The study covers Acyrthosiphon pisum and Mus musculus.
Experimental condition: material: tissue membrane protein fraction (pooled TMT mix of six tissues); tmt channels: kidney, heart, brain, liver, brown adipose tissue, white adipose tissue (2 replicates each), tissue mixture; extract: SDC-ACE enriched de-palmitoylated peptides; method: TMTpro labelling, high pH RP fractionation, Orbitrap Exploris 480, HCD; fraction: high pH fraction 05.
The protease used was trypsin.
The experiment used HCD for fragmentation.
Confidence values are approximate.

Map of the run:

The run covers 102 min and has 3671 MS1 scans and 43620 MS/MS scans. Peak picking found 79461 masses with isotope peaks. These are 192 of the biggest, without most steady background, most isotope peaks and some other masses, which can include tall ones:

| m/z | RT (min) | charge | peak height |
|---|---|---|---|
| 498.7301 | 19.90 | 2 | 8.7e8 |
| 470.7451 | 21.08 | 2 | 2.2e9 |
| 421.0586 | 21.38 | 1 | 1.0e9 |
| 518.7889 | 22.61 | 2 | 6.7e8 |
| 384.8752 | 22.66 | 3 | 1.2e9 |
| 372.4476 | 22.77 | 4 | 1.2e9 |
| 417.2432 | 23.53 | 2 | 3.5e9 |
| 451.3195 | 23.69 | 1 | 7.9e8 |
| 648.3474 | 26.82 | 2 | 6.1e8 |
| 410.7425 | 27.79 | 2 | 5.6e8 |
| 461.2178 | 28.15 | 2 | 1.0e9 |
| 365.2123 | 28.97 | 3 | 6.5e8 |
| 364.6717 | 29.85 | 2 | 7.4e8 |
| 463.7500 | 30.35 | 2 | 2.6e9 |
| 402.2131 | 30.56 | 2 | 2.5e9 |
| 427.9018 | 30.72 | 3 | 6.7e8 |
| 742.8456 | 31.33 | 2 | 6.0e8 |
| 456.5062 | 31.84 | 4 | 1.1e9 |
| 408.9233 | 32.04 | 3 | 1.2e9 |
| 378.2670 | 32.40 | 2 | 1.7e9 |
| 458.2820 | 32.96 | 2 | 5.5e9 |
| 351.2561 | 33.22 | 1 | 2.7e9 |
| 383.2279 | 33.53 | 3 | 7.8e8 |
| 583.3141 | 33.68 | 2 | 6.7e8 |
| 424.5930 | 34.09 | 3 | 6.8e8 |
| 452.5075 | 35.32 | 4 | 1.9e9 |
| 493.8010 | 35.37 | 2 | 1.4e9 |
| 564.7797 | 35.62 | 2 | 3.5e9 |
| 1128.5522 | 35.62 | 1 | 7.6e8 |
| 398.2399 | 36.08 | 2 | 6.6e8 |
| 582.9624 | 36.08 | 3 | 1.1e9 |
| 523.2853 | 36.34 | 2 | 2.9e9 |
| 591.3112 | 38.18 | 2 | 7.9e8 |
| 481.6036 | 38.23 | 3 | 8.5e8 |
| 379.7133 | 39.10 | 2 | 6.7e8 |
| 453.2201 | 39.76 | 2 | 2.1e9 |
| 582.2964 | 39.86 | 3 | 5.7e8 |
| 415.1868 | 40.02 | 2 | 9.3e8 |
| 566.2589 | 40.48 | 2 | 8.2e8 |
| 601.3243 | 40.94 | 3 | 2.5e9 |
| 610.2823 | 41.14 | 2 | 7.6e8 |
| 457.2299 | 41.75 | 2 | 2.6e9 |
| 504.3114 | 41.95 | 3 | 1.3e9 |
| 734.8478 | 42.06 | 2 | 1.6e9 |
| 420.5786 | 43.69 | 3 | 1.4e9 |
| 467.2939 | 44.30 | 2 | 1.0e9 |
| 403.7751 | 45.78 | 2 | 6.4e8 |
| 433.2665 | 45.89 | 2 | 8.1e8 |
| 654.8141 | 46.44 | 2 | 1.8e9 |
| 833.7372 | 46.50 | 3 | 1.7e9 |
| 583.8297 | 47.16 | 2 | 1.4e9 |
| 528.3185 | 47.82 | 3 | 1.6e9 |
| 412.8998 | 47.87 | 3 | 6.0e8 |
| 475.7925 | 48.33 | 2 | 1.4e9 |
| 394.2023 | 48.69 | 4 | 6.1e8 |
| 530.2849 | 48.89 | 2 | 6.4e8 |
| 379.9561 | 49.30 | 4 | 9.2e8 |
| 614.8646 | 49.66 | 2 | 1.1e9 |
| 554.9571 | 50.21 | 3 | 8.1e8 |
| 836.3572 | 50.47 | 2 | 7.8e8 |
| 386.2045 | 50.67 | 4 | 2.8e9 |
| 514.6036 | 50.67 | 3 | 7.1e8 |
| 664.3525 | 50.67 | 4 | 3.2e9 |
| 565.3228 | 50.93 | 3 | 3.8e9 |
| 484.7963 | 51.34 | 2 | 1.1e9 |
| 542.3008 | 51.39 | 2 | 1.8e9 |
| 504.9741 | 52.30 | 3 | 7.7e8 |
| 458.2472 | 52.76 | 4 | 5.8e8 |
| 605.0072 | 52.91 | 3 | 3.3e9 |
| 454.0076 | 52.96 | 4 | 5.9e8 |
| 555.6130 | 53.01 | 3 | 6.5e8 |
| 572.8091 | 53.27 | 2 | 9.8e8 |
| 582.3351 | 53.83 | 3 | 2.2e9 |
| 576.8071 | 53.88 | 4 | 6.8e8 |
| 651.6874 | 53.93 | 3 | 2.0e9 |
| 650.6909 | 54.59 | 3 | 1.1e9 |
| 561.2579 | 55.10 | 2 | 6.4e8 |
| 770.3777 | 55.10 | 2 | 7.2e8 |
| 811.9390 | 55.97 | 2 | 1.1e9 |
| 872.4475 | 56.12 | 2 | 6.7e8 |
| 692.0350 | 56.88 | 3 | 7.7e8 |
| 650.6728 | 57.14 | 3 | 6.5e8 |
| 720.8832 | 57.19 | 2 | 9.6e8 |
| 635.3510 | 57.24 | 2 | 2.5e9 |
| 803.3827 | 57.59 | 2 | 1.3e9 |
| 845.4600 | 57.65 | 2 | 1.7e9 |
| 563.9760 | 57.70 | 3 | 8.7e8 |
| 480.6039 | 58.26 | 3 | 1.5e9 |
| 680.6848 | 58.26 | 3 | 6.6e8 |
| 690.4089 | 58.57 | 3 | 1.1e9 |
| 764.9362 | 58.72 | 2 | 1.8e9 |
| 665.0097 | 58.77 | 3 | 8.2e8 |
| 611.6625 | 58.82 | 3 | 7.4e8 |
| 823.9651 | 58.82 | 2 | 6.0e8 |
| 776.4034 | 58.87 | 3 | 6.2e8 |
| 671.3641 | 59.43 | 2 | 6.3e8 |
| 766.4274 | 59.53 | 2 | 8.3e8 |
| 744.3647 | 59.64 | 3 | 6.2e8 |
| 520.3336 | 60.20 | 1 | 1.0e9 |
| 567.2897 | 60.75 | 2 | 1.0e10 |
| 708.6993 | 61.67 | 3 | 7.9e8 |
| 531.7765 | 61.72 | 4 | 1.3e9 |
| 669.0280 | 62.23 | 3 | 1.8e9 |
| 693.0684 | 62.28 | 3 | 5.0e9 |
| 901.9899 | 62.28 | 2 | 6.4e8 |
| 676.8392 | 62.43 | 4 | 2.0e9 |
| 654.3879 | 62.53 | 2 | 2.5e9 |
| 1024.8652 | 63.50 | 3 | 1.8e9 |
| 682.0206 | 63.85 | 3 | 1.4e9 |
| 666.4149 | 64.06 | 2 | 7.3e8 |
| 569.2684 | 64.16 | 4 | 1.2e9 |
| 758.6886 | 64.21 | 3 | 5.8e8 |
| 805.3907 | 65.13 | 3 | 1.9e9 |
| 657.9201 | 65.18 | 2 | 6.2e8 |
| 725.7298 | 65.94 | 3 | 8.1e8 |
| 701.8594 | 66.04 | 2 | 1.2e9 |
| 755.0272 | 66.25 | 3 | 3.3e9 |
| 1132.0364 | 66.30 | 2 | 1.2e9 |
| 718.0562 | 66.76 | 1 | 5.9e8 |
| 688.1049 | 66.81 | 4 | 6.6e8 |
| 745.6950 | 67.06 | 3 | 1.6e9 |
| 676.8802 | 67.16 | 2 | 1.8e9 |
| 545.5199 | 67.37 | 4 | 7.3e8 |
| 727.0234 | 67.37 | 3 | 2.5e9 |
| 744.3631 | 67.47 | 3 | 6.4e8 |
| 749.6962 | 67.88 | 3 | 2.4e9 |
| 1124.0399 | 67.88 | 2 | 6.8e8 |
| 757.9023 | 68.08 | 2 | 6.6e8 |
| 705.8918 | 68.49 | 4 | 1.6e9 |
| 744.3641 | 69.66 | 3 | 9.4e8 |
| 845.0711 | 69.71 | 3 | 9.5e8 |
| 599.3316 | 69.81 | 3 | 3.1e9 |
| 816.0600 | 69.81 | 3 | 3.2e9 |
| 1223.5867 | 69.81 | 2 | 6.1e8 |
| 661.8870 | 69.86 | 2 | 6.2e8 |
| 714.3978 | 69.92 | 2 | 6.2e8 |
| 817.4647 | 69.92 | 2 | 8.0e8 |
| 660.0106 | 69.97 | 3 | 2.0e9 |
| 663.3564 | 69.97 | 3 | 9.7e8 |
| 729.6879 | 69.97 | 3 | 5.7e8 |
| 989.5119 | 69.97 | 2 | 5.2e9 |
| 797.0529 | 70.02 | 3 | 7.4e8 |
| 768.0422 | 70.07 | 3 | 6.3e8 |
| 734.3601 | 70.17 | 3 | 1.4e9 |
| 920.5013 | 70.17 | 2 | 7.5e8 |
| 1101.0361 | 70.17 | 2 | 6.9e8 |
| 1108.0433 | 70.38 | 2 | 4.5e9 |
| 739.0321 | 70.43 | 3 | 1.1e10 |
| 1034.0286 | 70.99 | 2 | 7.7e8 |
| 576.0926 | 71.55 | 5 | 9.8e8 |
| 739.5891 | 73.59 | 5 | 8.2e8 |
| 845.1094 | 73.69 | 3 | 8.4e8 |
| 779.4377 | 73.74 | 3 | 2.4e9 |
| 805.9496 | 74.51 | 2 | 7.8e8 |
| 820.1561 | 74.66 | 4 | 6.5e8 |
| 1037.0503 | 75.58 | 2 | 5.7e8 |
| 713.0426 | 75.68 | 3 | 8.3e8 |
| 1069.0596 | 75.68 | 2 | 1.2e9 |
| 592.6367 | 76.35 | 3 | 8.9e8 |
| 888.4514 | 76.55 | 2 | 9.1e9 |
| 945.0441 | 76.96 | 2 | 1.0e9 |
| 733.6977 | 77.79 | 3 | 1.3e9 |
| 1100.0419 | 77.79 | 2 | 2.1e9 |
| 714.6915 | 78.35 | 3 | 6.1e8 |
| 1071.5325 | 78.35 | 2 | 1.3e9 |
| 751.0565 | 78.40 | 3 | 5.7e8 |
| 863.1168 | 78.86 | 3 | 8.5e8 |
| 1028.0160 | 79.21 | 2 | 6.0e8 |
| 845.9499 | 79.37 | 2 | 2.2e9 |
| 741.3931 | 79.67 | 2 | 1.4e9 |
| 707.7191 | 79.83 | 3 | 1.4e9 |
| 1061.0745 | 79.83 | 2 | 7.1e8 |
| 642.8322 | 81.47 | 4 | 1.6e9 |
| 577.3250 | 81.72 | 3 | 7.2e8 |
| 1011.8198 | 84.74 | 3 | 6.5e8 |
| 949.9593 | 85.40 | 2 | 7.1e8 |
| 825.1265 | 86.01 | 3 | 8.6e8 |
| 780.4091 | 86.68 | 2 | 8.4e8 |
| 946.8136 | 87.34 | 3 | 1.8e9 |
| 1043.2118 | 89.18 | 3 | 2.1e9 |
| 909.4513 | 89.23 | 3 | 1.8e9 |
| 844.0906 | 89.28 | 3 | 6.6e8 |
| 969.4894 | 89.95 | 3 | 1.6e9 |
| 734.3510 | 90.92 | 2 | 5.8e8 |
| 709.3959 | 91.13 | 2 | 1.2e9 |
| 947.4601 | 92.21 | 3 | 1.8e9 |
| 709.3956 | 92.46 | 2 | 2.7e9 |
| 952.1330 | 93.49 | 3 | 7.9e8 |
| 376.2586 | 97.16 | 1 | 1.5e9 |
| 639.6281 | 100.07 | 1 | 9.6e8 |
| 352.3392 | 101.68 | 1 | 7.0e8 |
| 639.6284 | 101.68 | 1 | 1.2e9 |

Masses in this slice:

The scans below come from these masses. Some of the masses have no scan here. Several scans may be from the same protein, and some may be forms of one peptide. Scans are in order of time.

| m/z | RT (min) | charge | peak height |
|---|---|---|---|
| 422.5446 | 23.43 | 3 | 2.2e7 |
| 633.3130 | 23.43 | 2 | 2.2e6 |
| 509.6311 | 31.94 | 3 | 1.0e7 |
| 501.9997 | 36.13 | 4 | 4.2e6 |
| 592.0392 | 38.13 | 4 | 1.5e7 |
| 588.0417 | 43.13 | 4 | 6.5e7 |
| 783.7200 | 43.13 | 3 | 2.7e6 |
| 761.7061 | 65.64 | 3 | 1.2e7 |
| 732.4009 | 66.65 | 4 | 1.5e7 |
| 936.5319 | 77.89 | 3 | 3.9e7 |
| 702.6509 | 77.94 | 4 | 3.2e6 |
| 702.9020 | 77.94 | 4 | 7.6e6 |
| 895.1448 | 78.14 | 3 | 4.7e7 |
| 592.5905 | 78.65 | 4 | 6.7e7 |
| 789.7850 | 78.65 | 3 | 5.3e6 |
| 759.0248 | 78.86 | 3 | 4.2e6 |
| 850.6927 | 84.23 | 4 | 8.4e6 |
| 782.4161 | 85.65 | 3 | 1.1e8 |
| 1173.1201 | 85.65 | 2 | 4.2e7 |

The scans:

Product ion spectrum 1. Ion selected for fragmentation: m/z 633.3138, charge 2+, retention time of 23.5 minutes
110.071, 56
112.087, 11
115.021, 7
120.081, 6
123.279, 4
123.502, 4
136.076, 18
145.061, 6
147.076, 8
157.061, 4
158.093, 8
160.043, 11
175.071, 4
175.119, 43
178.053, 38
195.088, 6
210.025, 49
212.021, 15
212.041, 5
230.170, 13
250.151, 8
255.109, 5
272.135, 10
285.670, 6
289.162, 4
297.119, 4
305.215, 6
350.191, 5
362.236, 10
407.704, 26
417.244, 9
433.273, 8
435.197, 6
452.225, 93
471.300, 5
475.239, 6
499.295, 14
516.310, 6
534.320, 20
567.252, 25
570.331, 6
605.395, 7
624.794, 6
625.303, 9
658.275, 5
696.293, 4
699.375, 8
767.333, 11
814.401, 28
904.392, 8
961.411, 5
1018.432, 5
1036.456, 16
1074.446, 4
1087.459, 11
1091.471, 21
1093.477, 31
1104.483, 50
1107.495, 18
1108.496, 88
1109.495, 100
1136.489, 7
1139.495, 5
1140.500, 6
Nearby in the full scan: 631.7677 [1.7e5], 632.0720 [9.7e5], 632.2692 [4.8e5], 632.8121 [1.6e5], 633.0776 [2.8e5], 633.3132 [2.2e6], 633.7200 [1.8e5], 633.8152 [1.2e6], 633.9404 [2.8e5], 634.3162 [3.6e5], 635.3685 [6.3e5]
Peak annotations: 110.07: immonium H; 112.09: immonium R-NH3; 136.08: immonium Y; 158.09: y1-NH3; 175.12: y1; 272.14: y2-NH3; 289.16: y2; 305.22: whole tag; 350.19: b4^2; 362.24: b1; 407.70: b5^2; 435.20: y3-NH3; 452.23: y3; 471.30: a2; 499.30: b2; 567.25: y4; 570.33: b3; 624.79: p-NH3^2; 696.29: y5; 699.38: b4; 767.33: y6; 814.40: b5; 904.39: y7
Assignment: [+304.2071]-GHAEDYNR
Chance of being right: 99%
Close rivals: none close
Protein: Choline dehydrogenase, mitochondrial (Chdh, Q8BJ64)

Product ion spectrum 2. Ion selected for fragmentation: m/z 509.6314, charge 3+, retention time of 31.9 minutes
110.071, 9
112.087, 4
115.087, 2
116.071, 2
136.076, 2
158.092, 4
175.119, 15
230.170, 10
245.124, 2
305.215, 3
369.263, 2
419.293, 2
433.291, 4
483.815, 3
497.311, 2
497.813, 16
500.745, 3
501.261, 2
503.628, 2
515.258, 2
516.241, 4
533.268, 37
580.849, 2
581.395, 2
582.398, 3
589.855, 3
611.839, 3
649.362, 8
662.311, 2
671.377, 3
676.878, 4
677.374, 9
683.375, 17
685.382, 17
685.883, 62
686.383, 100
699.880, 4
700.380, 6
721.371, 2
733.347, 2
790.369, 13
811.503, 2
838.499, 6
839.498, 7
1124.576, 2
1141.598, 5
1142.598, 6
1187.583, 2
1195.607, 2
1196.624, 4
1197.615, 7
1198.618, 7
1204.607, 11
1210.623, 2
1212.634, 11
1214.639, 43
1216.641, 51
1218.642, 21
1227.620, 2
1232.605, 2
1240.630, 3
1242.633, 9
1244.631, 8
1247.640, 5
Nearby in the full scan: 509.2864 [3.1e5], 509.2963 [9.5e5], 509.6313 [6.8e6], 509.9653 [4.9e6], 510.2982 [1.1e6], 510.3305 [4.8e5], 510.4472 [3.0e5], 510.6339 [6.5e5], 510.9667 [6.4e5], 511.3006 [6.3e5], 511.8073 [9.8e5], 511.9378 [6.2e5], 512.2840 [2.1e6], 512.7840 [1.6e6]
Peak annotations: 112.09: immonium R-NH3; 158.09: y1-NH3; 175.12: y1; 245.12: y2-NH3; 305.22: whole tag; 369.26: b1^2; 433.29: b3^2; 497.81: b4^2; 503.63: p-H2O^3; 515.26: y5-H2O; 516.24: y5-NH3; 533.27: y5; 580.85: b6-H2O^2; 589.86: b6^2; 662.31: y6; 733.35: y7; 790.37: y8
Assignment: [+304.2071]-K[+304.2071]GAEPSSSR
Chance of being right: 99%
Close rivals: none close
Protein: TBC1 domain family member 17 (Tbc1d17, Q8BYH7)

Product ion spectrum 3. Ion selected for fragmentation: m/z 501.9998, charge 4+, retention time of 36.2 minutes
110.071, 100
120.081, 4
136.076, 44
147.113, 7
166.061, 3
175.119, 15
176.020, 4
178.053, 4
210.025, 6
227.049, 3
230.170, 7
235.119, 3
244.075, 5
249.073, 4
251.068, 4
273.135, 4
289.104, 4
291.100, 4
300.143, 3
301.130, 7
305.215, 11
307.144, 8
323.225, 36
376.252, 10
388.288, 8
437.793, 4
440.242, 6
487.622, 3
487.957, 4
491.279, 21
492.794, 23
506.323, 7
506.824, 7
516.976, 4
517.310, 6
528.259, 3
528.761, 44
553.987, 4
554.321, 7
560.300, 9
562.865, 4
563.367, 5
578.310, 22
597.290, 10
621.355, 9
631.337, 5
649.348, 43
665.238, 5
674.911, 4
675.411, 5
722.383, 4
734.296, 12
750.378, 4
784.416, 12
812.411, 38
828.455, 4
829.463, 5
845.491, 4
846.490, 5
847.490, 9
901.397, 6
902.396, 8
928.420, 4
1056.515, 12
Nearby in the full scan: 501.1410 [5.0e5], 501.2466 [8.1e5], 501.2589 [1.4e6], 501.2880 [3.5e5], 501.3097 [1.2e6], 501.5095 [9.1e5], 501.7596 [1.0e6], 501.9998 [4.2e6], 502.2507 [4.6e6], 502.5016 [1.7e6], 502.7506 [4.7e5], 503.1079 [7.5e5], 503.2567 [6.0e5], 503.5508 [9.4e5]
Peak annotations: 110.07: immonium H; 136.08: immonium Y; 235.12: internal-HP; 273.14: internal-YH-CO; 301.13: internal-YH; 305.22: whole tag; 376.25: b1; 491.28: b2; 528.76: y6^2; 560.30: b3-H2O; 578.31: b3; 597.29: y7^2; 621.36: a4; 631.34: b4-H2O; 649.35: b4; 784.42: a5; 812.41: b5; 1056.52: y6
Assignment: [+304.2071]-ADSAYHPSC[+57.0215]TC[+57.0215]K[+304.2071]
Chance of being right: 99%
Close rivals: none close
Protein: Choline dehydrogenase, mitochondrial (Chdh, Q8BJ64)

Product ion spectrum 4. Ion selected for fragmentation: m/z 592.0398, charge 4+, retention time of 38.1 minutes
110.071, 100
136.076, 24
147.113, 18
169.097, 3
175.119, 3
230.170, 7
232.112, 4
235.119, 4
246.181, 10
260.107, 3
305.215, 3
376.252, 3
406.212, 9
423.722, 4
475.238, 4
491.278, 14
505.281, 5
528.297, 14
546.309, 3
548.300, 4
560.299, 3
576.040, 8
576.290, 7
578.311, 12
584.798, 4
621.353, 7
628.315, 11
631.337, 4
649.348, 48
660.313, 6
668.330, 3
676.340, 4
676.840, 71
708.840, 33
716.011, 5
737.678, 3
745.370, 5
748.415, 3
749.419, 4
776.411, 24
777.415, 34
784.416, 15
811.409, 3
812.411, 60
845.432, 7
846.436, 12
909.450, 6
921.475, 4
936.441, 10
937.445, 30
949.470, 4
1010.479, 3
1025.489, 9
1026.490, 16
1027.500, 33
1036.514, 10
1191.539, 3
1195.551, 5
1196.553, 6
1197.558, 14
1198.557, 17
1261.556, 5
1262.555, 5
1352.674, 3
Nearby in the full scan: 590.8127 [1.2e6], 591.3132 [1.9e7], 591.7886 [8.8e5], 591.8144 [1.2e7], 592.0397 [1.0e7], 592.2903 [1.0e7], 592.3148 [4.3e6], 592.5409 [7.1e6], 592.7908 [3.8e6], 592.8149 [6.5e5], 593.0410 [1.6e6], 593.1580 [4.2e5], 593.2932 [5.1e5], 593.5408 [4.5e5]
Relative to scan 3, the neutral mass is about 360.16 Da heavier. Recurring here: scan 3's b1, b2, b3, b4 and b5. Shifted by that mass, divided by the ion's charge: that scan's y6^2 to 708.84 (y9^2 here).
Peak annotations: 110.07: immonium H; 136.08: immonium Y; 175.12: y1; 305.22: whole tag; 376.25: b1; 475.24: b6^2; 491.28: b2; 560.30: b3-H2O; 576.04: p-CH4SO^4; 576.29: p-CH4SO^4+i; 578.31: b3; 621.35: a4; 628.32: y8-CH4SO^2; 631.34: b4-H2O; 649.35: b4; 660.31: y8^2; 676.84: y9-CH4SO^2; 708.84: y9^2; 784.42: a5; 812.41: b5; 921.48: a6; 949.47: b6; 1352.67: y9-CH4SO
Assignment: [+304.2071]-ADSAYHPSC[+57.0215]TC[+57.0215]K[+304.2071]M[+15.9949]GR
Chance of being right: 99%
Close rivals: none close
Protein: Choline dehydrogenase, mitochondrial (Chdh, Q8BJ64)

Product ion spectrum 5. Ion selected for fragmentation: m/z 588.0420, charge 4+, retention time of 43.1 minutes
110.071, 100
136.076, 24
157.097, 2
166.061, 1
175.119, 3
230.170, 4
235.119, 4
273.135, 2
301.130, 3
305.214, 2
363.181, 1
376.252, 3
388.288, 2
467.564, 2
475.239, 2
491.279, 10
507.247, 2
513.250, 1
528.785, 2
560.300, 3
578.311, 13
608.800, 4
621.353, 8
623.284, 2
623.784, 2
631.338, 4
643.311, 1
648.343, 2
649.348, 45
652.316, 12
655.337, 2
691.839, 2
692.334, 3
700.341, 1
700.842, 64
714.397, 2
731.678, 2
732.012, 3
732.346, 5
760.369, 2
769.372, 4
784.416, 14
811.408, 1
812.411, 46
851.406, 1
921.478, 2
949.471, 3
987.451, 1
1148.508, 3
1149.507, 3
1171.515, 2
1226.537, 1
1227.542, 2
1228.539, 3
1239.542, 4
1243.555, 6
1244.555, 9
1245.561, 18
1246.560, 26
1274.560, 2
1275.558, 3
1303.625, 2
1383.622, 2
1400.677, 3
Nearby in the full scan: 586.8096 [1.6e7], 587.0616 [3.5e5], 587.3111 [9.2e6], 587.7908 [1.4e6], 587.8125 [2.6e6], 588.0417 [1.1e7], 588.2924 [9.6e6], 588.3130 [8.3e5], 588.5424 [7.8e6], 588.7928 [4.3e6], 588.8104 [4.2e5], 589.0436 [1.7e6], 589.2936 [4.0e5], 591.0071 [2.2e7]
Compared with scan 4, this peptide measures about 15.99 Da lighter. Shared peaks include that scan's b1, b2, b3, b4, b5, b6, b6^2 and y1. Shifted by that mass, divided by the ion's charge: that scan's y8^2 to 652.32, y9^2 to 700.84.
Peak annotations: 110.07: immonium H; 136.08: immonium Y; 175.12: y1; 235.12: internal-HP; 273.14: internal-YH-CO; 301.13: internal-YH; 305.21: whole tag; 363.18: y3; 376.25: b1; 467.56: y9^3; 475.24: b6^2; 491.28: b2; 513.25: y10^3; 528.79: y6^2; 560.30: b3-H2O; 578.31: b3; 608.80: y7^2; 621.35: a4; 631.34: b4-H2O; 643.31: y8-H2O^2; 649.35: b4; 652.32: y8^2; 691.84: y9-H2O^2; 692.33: y9-NH3^2; 700.84: y9^2; 760.37: y10-H2O^2; 769.37: y10^2; 784.42: a5; 812.41: b5; 921.48: a6; 949.47: b6; 987.45: y14^2; 1303.63: y8; 1400.68: y9
Assignment: [+304.2071]-ADSAYHPSC[+57.0215]TC[+57.0215]K[+304.2071]MGR
Chance of being right: 99%
Close rivals: none close
Protein: Choline dehydrogenase, mitochondrial (Chdh, Q8BJ64)

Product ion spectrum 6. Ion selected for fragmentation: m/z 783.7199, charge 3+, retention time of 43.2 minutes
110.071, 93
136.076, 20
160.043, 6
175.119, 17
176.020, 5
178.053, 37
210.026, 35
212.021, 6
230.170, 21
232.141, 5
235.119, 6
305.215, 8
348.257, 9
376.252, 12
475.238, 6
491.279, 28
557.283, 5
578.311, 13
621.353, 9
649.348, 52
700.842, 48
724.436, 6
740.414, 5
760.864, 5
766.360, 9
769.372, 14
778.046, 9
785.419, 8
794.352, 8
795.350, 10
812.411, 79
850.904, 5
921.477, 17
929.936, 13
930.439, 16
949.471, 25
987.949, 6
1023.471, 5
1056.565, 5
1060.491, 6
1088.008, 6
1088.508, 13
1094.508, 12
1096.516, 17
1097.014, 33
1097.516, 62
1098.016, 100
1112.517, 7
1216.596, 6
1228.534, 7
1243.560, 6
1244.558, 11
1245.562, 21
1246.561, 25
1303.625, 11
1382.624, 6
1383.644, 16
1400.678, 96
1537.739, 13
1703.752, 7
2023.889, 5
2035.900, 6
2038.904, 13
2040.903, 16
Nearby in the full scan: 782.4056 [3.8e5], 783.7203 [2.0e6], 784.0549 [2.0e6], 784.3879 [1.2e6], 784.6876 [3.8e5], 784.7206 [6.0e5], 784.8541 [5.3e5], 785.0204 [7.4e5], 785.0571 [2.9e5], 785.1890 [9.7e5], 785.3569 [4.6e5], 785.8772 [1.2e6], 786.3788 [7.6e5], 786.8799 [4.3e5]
Same neutral mass as scan 5, in a different charge state and at about the same time. The peaks in common include that scan's b5, b6, b6^2, y1, y8, y9, y9^2 and y10^2.
Peak annotations: 110.07: immonium H; 136.08: immonium Y; 175.12: y1; 232.14: y2; 235.12: internal-HP; 305.22: whole tag; 348.26: a1; 376.25: b1; 475.24: b6^2; 491.28: b2; 578.31: b3; 621.35: a4; 649.35: b4; 700.84: y9^2; 760.86: y10-NH3^2; 769.37: y10^2; 778.05: p-NH3^3; 812.41: b5; 850.90: y11^2; 921.48: a6; 929.94: y13^2; 930.44: y13^2+i; 949.47: b6; 1056.57: y6; 1216.60: y7; 1303.63: y8; 1383.64: y9-NH3; 1400.68: y9; 1537.74: y10
Assignment: [+304.2071]-ADSAYHPSC[+57.0215]TC[+57.0215]K[+304.2071]MGR
Chance of being right: 99%
Close rivals: none close
Protein: Choline dehydrogenase, mitochondrial (Chdh, Q8BJ64)

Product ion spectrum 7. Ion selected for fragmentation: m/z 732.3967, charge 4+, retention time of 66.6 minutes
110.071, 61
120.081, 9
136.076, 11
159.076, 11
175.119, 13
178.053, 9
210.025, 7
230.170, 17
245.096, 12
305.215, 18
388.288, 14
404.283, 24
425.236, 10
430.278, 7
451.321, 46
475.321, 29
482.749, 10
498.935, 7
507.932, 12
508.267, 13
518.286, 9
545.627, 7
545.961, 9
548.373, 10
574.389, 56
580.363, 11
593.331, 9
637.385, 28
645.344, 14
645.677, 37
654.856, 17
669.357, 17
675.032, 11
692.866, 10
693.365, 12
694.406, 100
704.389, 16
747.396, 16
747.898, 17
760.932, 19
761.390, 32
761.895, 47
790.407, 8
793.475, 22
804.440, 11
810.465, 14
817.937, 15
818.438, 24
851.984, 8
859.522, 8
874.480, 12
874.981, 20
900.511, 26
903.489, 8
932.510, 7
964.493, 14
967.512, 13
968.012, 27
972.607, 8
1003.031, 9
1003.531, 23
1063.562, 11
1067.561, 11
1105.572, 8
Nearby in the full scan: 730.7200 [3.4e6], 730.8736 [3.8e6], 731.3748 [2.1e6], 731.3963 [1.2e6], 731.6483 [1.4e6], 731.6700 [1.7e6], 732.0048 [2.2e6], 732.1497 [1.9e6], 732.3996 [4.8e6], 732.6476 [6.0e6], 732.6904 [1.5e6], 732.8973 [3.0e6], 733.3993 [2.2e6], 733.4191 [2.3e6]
Peak annotations: 175.12: y1; 305.22: whole tag; 425.24: b5^2; 430.28: y4; 482.75: b6^2; 654.86: y9^2; 704.39: y10^2; 760.93: y11^2; 810.47: y12^2; 874.98: y13-H2O^2; 900.51: y14-CH4SO^2; 932.51: y14^2; 964.49: b6; 1063.56: b7
Assignment: VK[+304.2071]DSDDVPM[+15.9949]VLVGNK[+304.2071]C[+57.0215]DLAAR
Chance of being right: 85%
Close rivals: VK[+304.2071]DSDDVP[+15.9949]MVLVGNK[+304.2071]C[+57.0215]DLAAR - 5%
The doubt is over which residue is modified.
Protein: GTPase HRas (Hras, Q61411)

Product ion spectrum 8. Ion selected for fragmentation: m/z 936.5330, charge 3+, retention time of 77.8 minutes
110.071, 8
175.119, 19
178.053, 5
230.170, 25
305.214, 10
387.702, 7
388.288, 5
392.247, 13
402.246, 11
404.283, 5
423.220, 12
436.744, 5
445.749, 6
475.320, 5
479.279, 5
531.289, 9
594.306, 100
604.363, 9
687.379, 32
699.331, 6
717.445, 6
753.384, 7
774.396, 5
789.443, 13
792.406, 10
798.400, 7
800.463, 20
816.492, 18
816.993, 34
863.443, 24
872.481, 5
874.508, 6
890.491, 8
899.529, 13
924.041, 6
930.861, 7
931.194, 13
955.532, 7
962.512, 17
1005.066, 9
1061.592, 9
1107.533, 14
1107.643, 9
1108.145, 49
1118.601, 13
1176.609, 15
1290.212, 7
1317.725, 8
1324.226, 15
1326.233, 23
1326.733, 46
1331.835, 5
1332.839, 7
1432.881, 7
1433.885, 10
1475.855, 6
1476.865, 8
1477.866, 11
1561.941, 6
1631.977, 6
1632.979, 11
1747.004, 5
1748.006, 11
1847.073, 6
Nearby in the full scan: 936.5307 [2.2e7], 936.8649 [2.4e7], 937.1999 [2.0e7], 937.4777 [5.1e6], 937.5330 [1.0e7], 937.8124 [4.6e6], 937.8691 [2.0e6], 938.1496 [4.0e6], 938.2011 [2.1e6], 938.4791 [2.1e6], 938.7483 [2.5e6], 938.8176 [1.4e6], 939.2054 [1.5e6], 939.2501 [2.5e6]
Peak annotations: 175.12: y1; 305.21: whole tag; 392.25: b1; 402.25: y3; 479.28: b2; 531.29: y4; 594.31: b3; 687.38: y6; 774.40: b5-H2O; 792.41: b5; 800.46: y7; 816.49: y12^2; 816.99: y12^2+i; 863.44: b6; 899.53: y8; 930.86: p-NH3^3; 931.19: p-NH3^3+i; 962.51: b7; 1107.64: y18^2; 1176.61: b9; 1331.84: y9; 1332.84: y9+i; 1432.88: y10; 1433.89: y10+i; 1631.98: y12; 1632.98: y12+i; 1747.00: y13
Assignment: [+304.2071]-SSDPTAVVDAQTK[+304.2071]VIGVENLR
Chance of being right: 99%
Close rivals: none close
Protein: Choline dehydrogenase, mitochondrial (Chdh, Q8BJ64)

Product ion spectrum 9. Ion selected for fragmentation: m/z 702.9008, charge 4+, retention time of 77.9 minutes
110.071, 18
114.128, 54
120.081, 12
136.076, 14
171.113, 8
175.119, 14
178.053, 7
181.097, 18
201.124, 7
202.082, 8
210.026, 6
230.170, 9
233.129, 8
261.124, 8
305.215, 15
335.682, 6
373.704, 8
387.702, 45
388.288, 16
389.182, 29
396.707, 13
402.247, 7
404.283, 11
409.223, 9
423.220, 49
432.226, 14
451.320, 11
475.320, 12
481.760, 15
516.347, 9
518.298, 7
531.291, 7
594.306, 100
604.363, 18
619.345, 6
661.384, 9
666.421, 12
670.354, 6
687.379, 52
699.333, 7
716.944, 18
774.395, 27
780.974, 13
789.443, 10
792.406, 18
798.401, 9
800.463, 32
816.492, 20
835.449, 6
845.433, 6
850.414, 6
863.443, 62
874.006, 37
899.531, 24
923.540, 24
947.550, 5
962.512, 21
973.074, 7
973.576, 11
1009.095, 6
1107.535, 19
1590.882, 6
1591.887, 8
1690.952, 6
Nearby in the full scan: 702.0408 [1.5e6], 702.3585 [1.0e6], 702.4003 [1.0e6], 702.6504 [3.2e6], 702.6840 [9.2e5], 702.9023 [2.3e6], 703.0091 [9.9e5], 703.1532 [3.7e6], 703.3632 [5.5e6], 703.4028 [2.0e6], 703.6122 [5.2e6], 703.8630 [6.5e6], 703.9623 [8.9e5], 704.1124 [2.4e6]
Peak annotations: 171.11: internal-AV; 175.12: y1; 305.22: whole tag; 335.68: y6-NH3^2; 402.25: y3; 531.29: y4; 594.31: b3; 666.42: y9^2; 670.35: y6-NH3; 687.38: y6; 716.94: y10^2; 774.40: b5-H2O; 780.97: y11^2; 792.41: b5; 800.46: y7; 816.49: y12^2; 835.45: a6; 845.43: b6-H2O; 863.44: b6; 874.01: y13^2; 899.53: y8; 923.54: y14^2; 962.51: b7; 973.07: y15^2; 973.58: y15^2+i
Assignment: [+304.2071]-SSDPTAVVDAQTK[+304.2071]VIGVENLR with an M+1 precursor
Chance of being right: 99%
Close rivals: none close
Protein: Choline dehydrogenase, mitochondrial (Chdh, Q8BJ64)

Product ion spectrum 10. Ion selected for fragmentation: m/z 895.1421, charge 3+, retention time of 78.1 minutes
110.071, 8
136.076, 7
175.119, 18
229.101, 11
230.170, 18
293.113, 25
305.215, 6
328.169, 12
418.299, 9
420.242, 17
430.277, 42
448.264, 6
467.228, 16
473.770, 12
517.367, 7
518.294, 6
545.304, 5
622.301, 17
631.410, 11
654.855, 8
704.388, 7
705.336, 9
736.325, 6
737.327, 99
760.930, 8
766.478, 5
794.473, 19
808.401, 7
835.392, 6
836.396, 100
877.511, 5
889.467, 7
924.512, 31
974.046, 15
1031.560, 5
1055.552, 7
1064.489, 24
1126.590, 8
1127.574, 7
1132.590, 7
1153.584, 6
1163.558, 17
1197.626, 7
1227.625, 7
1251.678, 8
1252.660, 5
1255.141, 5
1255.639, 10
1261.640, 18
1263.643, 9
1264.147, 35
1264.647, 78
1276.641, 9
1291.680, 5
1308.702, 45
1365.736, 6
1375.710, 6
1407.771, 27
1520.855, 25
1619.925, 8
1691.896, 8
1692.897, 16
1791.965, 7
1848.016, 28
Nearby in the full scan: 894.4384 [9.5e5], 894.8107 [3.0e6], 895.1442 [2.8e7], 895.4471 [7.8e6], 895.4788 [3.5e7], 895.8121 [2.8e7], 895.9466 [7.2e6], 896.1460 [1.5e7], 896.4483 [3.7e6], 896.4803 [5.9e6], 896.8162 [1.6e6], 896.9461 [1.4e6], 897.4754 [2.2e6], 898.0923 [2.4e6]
Compared with scan 7, the neutral mass is about 243.15 Da lighter. Recurring here: scan 7's y1, y4, y9^2, y10^2 and y11^2.
Peak annotations: 175.12: y1; 229.10: internal-PM; 305.22: whole tag; 328.17: internal-VPM; 420.24: b1; 430.28: y4; 545.30: y5; 622.30: b3; 654.86: y9^2; 704.39: y10^2; 705.34: y6; 737.33: b4; 760.93: y11^2; 808.40: a5; 836.40: b5; 889.47: p-NH3^3; 924.51: y14^2; 974.05: y15^2; 1031.56: y16^2; 1064.49: b7; 1127.57: b15^2; 1132.59: y18^2; 1163.56: b8; 1251.68: y8; 1255.14: b18^2; 1255.64: b18^2+i; 1276.64: b9; 1291.68: y9-NH3; 1308.70: y9; 1375.71: b10; 1407.77: y10; 1520.86: y11; 1619.93: y12; 1848.02: y14
Assignment: [+304.2071]-DSDDVPMVLVGNK[+304.2071]C[+57.0215]DLAAR
Chance of being right: 99%
Close rivals: none close
Protein: GTPase HRas (Hras, Q61411)

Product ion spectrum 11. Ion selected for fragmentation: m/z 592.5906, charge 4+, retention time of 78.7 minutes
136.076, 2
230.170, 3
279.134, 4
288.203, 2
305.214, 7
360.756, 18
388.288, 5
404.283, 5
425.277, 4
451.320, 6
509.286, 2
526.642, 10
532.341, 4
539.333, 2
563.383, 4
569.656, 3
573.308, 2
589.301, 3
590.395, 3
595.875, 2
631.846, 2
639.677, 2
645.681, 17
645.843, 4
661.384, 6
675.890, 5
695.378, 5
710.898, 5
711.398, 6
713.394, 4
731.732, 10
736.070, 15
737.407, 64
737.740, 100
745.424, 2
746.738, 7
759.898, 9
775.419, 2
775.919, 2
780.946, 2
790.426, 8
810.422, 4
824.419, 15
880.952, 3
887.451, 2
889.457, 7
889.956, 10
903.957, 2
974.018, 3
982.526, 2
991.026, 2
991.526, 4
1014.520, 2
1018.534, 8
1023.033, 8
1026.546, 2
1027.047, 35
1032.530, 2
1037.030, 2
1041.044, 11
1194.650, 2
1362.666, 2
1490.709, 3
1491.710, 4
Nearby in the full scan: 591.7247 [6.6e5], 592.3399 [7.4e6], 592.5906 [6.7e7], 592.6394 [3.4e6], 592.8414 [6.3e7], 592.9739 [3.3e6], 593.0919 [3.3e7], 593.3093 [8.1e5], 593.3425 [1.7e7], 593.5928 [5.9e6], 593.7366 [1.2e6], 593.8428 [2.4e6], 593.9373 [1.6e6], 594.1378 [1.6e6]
Peak annotations: 305.21: whole tag; 360.76: y3^2; 404.28: b1; 425.28: y4^2; 451.32: y1; 509.29: b6^2; 526.64: y10^3; 532.34: b2; 539.33: y6^2; 569.66: y11^3; 589.30: b7^2; 590.40: y2-NH3; 595.88: y7^2; 639.68: b13^3; 645.84: b8^2; 661.38: b3; 675.89: y8^2; 695.38: b9^2; 745.42: y9-NH3^2; 759.90: b10^2; 780.95: y10-NH3^2; 790.43: b4; 824.42: b11^2; 974.02: y13-NH3^2; 982.53: y13^2
Assignment: [+304.2071]-VQEEARC[+57.0215]LVEELRK[+304.2071]
Chance of being right: 99%
Close rivals: none close
Protein: Cytochrome P450 2C50 (Cyp2c50, Q91X77) (or a close relative)

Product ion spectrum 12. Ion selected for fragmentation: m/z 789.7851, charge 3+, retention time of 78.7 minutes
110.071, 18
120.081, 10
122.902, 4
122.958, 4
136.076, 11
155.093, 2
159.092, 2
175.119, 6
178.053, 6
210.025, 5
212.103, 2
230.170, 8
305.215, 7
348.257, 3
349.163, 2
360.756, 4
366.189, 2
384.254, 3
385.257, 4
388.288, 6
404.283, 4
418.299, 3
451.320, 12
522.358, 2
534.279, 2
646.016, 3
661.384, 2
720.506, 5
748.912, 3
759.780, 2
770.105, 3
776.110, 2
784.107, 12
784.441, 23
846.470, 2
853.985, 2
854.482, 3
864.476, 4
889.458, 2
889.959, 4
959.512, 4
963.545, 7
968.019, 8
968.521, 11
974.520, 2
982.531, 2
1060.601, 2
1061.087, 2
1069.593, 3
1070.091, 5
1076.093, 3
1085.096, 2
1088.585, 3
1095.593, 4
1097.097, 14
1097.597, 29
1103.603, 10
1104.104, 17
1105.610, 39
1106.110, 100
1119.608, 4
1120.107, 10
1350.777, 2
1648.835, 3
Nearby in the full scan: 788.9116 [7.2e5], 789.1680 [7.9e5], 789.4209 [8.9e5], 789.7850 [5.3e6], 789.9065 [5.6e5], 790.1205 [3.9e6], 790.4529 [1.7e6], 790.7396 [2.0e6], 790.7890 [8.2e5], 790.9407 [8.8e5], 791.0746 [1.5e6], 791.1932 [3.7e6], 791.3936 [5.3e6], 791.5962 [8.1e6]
The same neutral mass as scan 11, in a different charge state and at about the same time. Recurring here: scan 11's b1, b3, y1, y3^2 and y13^2.
Peak annotations: 305.22: whole tag; 360.76: y3^2; 404.28: b1; 451.32: y1; 661.38: b3; 720.51: y3; 784.11: p-NH3^3; 784.44: p-NH3^3+i; 853.99: y11^2; 854.48: y11^2+i; 982.53: y13^2; 1350.78: y8
Assignment: [+304.2071]-VQEEARC[+57.0215]LVEELRK[+304.2071]
Chance of being right: 90%
Close rivals: none close
Protein: Cytochrome P450 2C50 (Cyp2c50, Q91X77) (or a close relative)

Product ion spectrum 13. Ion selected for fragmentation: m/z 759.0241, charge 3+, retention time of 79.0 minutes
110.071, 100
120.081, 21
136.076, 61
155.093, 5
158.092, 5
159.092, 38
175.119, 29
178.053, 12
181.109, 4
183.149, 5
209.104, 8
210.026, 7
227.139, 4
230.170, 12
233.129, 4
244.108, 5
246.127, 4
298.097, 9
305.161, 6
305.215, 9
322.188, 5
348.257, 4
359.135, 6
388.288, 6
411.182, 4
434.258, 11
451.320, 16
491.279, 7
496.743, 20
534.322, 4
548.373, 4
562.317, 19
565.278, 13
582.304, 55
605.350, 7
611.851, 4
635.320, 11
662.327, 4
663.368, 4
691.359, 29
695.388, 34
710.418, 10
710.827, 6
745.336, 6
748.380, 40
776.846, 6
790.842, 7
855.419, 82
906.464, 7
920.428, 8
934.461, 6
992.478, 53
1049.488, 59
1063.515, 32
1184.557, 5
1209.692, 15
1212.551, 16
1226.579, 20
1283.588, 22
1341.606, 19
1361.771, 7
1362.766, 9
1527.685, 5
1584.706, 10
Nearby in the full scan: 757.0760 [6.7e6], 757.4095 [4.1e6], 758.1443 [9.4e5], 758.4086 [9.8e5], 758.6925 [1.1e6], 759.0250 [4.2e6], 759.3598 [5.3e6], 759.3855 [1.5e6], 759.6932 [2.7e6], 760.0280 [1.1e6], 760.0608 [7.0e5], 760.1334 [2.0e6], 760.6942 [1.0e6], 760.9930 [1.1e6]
Peak annotations: 110.07: immonium H; 120.08: immonium F; 136.08: immonium Y; 158.09: y1-NH3; 159.09: immonium W; 175.12: y1; 181.11: internal-AH-CO; 209.10: internal-AH; 244.11: internal-GW; 298.10: internal-HC[+57.0215]; 305.16: y2-NH3; 305.22: whole tag; 322.19: y2; 359.14: internal-GWD; 411.18: internal-HC[+57.0215]L; 434.26: b1; 491.28: b2; 496.74: y7^2; 534.32: a3; 562.32: b3; 565.28: y4-NH3; 582.30: y4; 663.37: a4; 691.36: b4; 695.39: y5; 710.83: b10^2; 748.38: b5; 790.84: b11^2; 855.42: y6; 906.46: a6; 934.46: b6; 992.48: y7; 1049.49: b7; 1063.52: y8; 1184.56: a8; 1212.55: b8; 1226.58: y9; 1283.59: b9; 1341.61: y10; 1527.69: y11; 1584.71: y12
Assignment: [+304.2071]-EGAEGWDYAHC[+57.0215]LPYFR
Chance of being right: 99%
Close rivals: none close
Protein: Choline dehydrogenase, mitochondrial (Chdh, Q8BJ64)

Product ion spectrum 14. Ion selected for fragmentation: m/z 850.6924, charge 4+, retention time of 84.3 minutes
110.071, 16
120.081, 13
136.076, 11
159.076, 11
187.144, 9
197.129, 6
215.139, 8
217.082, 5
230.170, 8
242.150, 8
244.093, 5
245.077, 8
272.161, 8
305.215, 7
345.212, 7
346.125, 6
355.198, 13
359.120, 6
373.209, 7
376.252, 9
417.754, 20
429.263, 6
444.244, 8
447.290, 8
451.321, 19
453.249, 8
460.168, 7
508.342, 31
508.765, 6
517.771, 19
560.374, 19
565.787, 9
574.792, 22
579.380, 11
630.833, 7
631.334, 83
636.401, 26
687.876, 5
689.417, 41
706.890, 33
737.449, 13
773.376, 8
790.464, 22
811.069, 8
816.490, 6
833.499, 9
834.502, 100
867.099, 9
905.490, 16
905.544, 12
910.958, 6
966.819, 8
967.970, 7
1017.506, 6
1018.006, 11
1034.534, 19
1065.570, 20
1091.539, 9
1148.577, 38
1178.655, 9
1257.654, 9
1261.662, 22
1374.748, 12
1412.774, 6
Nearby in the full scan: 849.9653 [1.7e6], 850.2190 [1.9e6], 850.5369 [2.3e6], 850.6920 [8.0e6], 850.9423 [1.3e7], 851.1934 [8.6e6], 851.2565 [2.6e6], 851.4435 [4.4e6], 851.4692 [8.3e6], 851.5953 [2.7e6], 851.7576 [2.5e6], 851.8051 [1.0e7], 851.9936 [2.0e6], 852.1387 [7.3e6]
Peak annotations: 110.07: immonium H; 120.08: immonium F; 136.08: immonium Y; 159.08: b2; 272.16: b3; 305.22: whole tag; 345.21: a4; 355.20: b4-H2O; 373.21: b4; 429.26: y4^2; 451.32: y1; 706.89: y9^2; 773.38: y16^3; 967.97: y13^2; 1017.51: y14^2; 1018.01: y14^2+i; 1412.77: y9
Assignment: SALTIQLIQNHFVDEYDPTIEDSYRK[+304.2071]
Chance of being right: 90%
Close rivals: none close
Protein: GTPase HRas (Hras, Q61411) (or a close relative)

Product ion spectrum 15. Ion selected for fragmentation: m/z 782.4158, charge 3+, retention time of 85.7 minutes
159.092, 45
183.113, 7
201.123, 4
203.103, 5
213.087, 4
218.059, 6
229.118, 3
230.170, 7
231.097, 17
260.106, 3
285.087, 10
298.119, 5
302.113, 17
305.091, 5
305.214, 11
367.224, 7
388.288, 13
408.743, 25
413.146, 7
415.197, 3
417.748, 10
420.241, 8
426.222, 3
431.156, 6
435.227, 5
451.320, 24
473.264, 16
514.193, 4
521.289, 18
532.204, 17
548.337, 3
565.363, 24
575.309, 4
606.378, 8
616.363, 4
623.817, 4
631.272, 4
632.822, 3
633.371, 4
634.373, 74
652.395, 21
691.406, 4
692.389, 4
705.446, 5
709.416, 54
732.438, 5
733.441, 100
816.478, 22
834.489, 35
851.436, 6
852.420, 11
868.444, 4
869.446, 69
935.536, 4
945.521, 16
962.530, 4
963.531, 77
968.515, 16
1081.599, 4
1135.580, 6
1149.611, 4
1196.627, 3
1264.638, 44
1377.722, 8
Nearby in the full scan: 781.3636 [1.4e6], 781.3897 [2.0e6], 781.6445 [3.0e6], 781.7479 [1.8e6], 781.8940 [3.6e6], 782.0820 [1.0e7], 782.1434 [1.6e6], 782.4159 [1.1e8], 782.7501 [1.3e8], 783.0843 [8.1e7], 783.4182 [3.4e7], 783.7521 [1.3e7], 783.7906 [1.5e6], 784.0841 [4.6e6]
Peak annotations: 159.09: immonium W; 183.11: internal-VT-H2O; 201.12: internal-VT; 203.10: internal-TE-CO; 213.09: internal-TE-H2O; 218.06: internal-C[+57.0215]G; 229.12: internal-DL; 231.10: internal-TE; 260.11: internal-VC[+57.0215]; 302.11: internal-WD; 305.09: internal-C[+57.0215]GS; 305.21: whole tag; 413.15: internal-EWD-H2O; 415.20: internal-WDL; 420.24: b1; 426.22: y5-H2O^2; 431.16: internal-EWD; 435.23: y5^2; 451.32: y1; 521.29: b2; 532.20: internal-TEWD; 548.34: y2-NH3; 565.36: y2; 606.38: a3; 616.36: b3-H2O; 634.37: b3; 652.40: y3; 691.41: y4-H2O; 692.39: y4-NH3; 705.45: a4; 709.42: y4; 733.44: b4; 816.48: b5-H2O; 834.49: b5; 851.44: y5-H2O; 852.42: y5-NH3; 869.45: y5; 935.54: a6; 945.52: b6-H2O; 963.53: b6; 968.52: y6; 1081.60: y7; 1149.61: b7; 1196.63: y8; 1264.64: b8; 1377.72: b9
Assignment: [+304.2071]-DTIVTEWDLVC[+57.0215]GSNK[+304.2071]
Chance of being right: 99%
Close rivals: none close
Protein: Organic anion transporter 3 (Slc22a8, O88909)

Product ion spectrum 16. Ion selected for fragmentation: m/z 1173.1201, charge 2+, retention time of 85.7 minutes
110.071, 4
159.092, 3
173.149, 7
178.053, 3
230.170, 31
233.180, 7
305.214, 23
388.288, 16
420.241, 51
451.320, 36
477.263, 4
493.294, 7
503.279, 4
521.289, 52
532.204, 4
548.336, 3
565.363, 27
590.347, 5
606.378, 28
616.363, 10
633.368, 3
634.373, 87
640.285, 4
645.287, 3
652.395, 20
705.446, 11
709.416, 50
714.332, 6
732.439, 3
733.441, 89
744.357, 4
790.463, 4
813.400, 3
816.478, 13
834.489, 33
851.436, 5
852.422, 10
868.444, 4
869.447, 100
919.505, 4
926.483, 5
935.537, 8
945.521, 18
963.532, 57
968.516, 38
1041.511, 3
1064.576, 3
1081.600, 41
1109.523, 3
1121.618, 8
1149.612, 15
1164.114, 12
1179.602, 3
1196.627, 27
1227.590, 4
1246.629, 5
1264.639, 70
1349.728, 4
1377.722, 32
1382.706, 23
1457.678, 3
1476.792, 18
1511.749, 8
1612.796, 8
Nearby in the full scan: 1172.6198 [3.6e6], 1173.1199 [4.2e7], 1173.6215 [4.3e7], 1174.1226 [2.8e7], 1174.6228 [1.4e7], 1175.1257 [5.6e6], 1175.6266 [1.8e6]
Same neutral mass as scan 15, at another charge and at about the same time. Recurring here: that scan's y1, y2, y3, y4, y5, y6, y7 and y8.
Peak annotations: 159.09: immonium W; 305.21: whole tag; 420.24: b1; 451.32: y1; 493.29: a2; 503.28: b2-H2O; 521.29: b2; 532.20: internal-TEWD; 548.34: y2-NH3; 565.36: y2; 606.38: a3; 616.36: b3-H2O; 634.37: b3; 652.40: y3; 705.45: a4; 709.42: y4; 733.44: b4; 816.48: b5-H2O; 834.49: b5; 851.44: y5-H2O; 852.42: y5-NH3; 869.45: y5; 935.54: a6; 945.52: b6-H2O; 963.53: b6; 968.52: y6; 1064.58: y7-NH3; 1081.60: y7; 1121.62: a7; 1149.61: b7; 1164.11: p-H2O^2; 1179.60: y8-NH3; 1196.63: y8; 1246.63: b8-H2O; 1264.64: b8; 1349.73: a9; 1377.72: b9; 1382.71: y9; 1476.79: b10; 1511.75: y10; 1612.80: y11
Assignment: [+304.2071]-DTIVTEWDLVC[+57.0215]GSNK[+304.2071]
Chance of being right: 99%
Close rivals: none close
Protein: Organic anion transporter 3 (Slc22a8, O88909)

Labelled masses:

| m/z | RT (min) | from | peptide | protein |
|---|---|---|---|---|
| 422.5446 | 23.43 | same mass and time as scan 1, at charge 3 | [+304.2071]-GHAEDYNR | Chdh |
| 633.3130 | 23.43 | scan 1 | [+304.2071]-GHAEDYNR | Chdh |
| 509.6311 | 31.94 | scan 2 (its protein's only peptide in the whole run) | [+304.2071]-K[+304.2071]GAEPSSSR | Tbc1d17 (rests on one peptide) |
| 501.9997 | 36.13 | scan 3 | [+304.2071]-ADSAYHPSC[+57.0215]TC[+57.0215]K[+304.2071] | Chdh |
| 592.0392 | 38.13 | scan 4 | [+304.2071]-ADSAYHPSC[+57.0215]TC[+57.0215]K[+304.2071]M[+15.9949]GR | Chdh |
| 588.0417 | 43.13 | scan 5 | [+304.2071]-ADSAYHPSC[+57.0215]TC[+57.0215]K[+304.2071]MGR | Chdh |
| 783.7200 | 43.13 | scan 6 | [+304.2071]-ADSAYHPSC[+57.0215]TC[+57.0215]K[+304.2071]MGR | Chdh |
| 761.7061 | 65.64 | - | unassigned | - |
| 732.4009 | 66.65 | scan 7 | VK[+304.2071]DSDDVPM[+15.9949]VLVGNK[+304.2071]C[+57.0215]DLAAR (site uncertain) | Hras |
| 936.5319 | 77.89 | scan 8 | [+304.2071]-SSDPTAVVDAQTK[+304.2071]VIGVENLR | Chdh |
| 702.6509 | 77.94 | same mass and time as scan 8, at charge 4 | [+304.2071]-SSDPTAVVDAQTK[+304.2071]VIGVENLR | Chdh |
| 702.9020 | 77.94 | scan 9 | [+304.2071]-SSDPTAVVDAQTK[+304.2071]VIGVENLR with an M+1 precursor | Chdh |
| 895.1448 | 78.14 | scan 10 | [+304.2071]-DSDDVPMVLVGNK[+304.2071]C[+57.0215]DLAAR | Hras |
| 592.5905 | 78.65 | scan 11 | [+304.2071]-VQEEARC[+57.0215]LVEELRK[+304.2071] | Cyp2c50 (or a close relative) |
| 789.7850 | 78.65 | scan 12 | [+304.2071]-VQEEARC[+57.0215]LVEELRK[+304.2071] | Cyp2c50 (or a close relative) |
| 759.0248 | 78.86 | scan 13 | [+304.2071]-EGAEGWDYAHC[+57.0215]LPYFR | Chdh |
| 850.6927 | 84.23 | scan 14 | SALTIQLIQNHFVDEYDPTIEDSYRK[+304.2071] | Hras (or a close relative) |
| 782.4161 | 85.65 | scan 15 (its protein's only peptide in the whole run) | [+304.2071]-DTIVTEWDLVC[+57.0215]GSNK[+304.2071] | Slc22a8 (rests on one peptide) |
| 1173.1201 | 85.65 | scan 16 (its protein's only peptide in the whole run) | [+304.2071]-DTIVTEWDLVC[+57.0215]GSNK[+304.2071] | Slc22a8 (rests on one peptide) |

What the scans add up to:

- Scans 1, 3, 4, 5, 6, 8, 9 and 13: 5 peptides of Choline dehydrogenase, mitochondrial (Chdh, Q8BJ64). These scans cover residues 144-151, 155-170 and 508-543 of its 596 residues.
- Scans 7, 10 and 14: 3 peptides of GTPase HRas (Hras, Q61411). These scans cover residues 17-42 and 103-123 of its 189 residues. 1 of the peptides could also come from a close relative.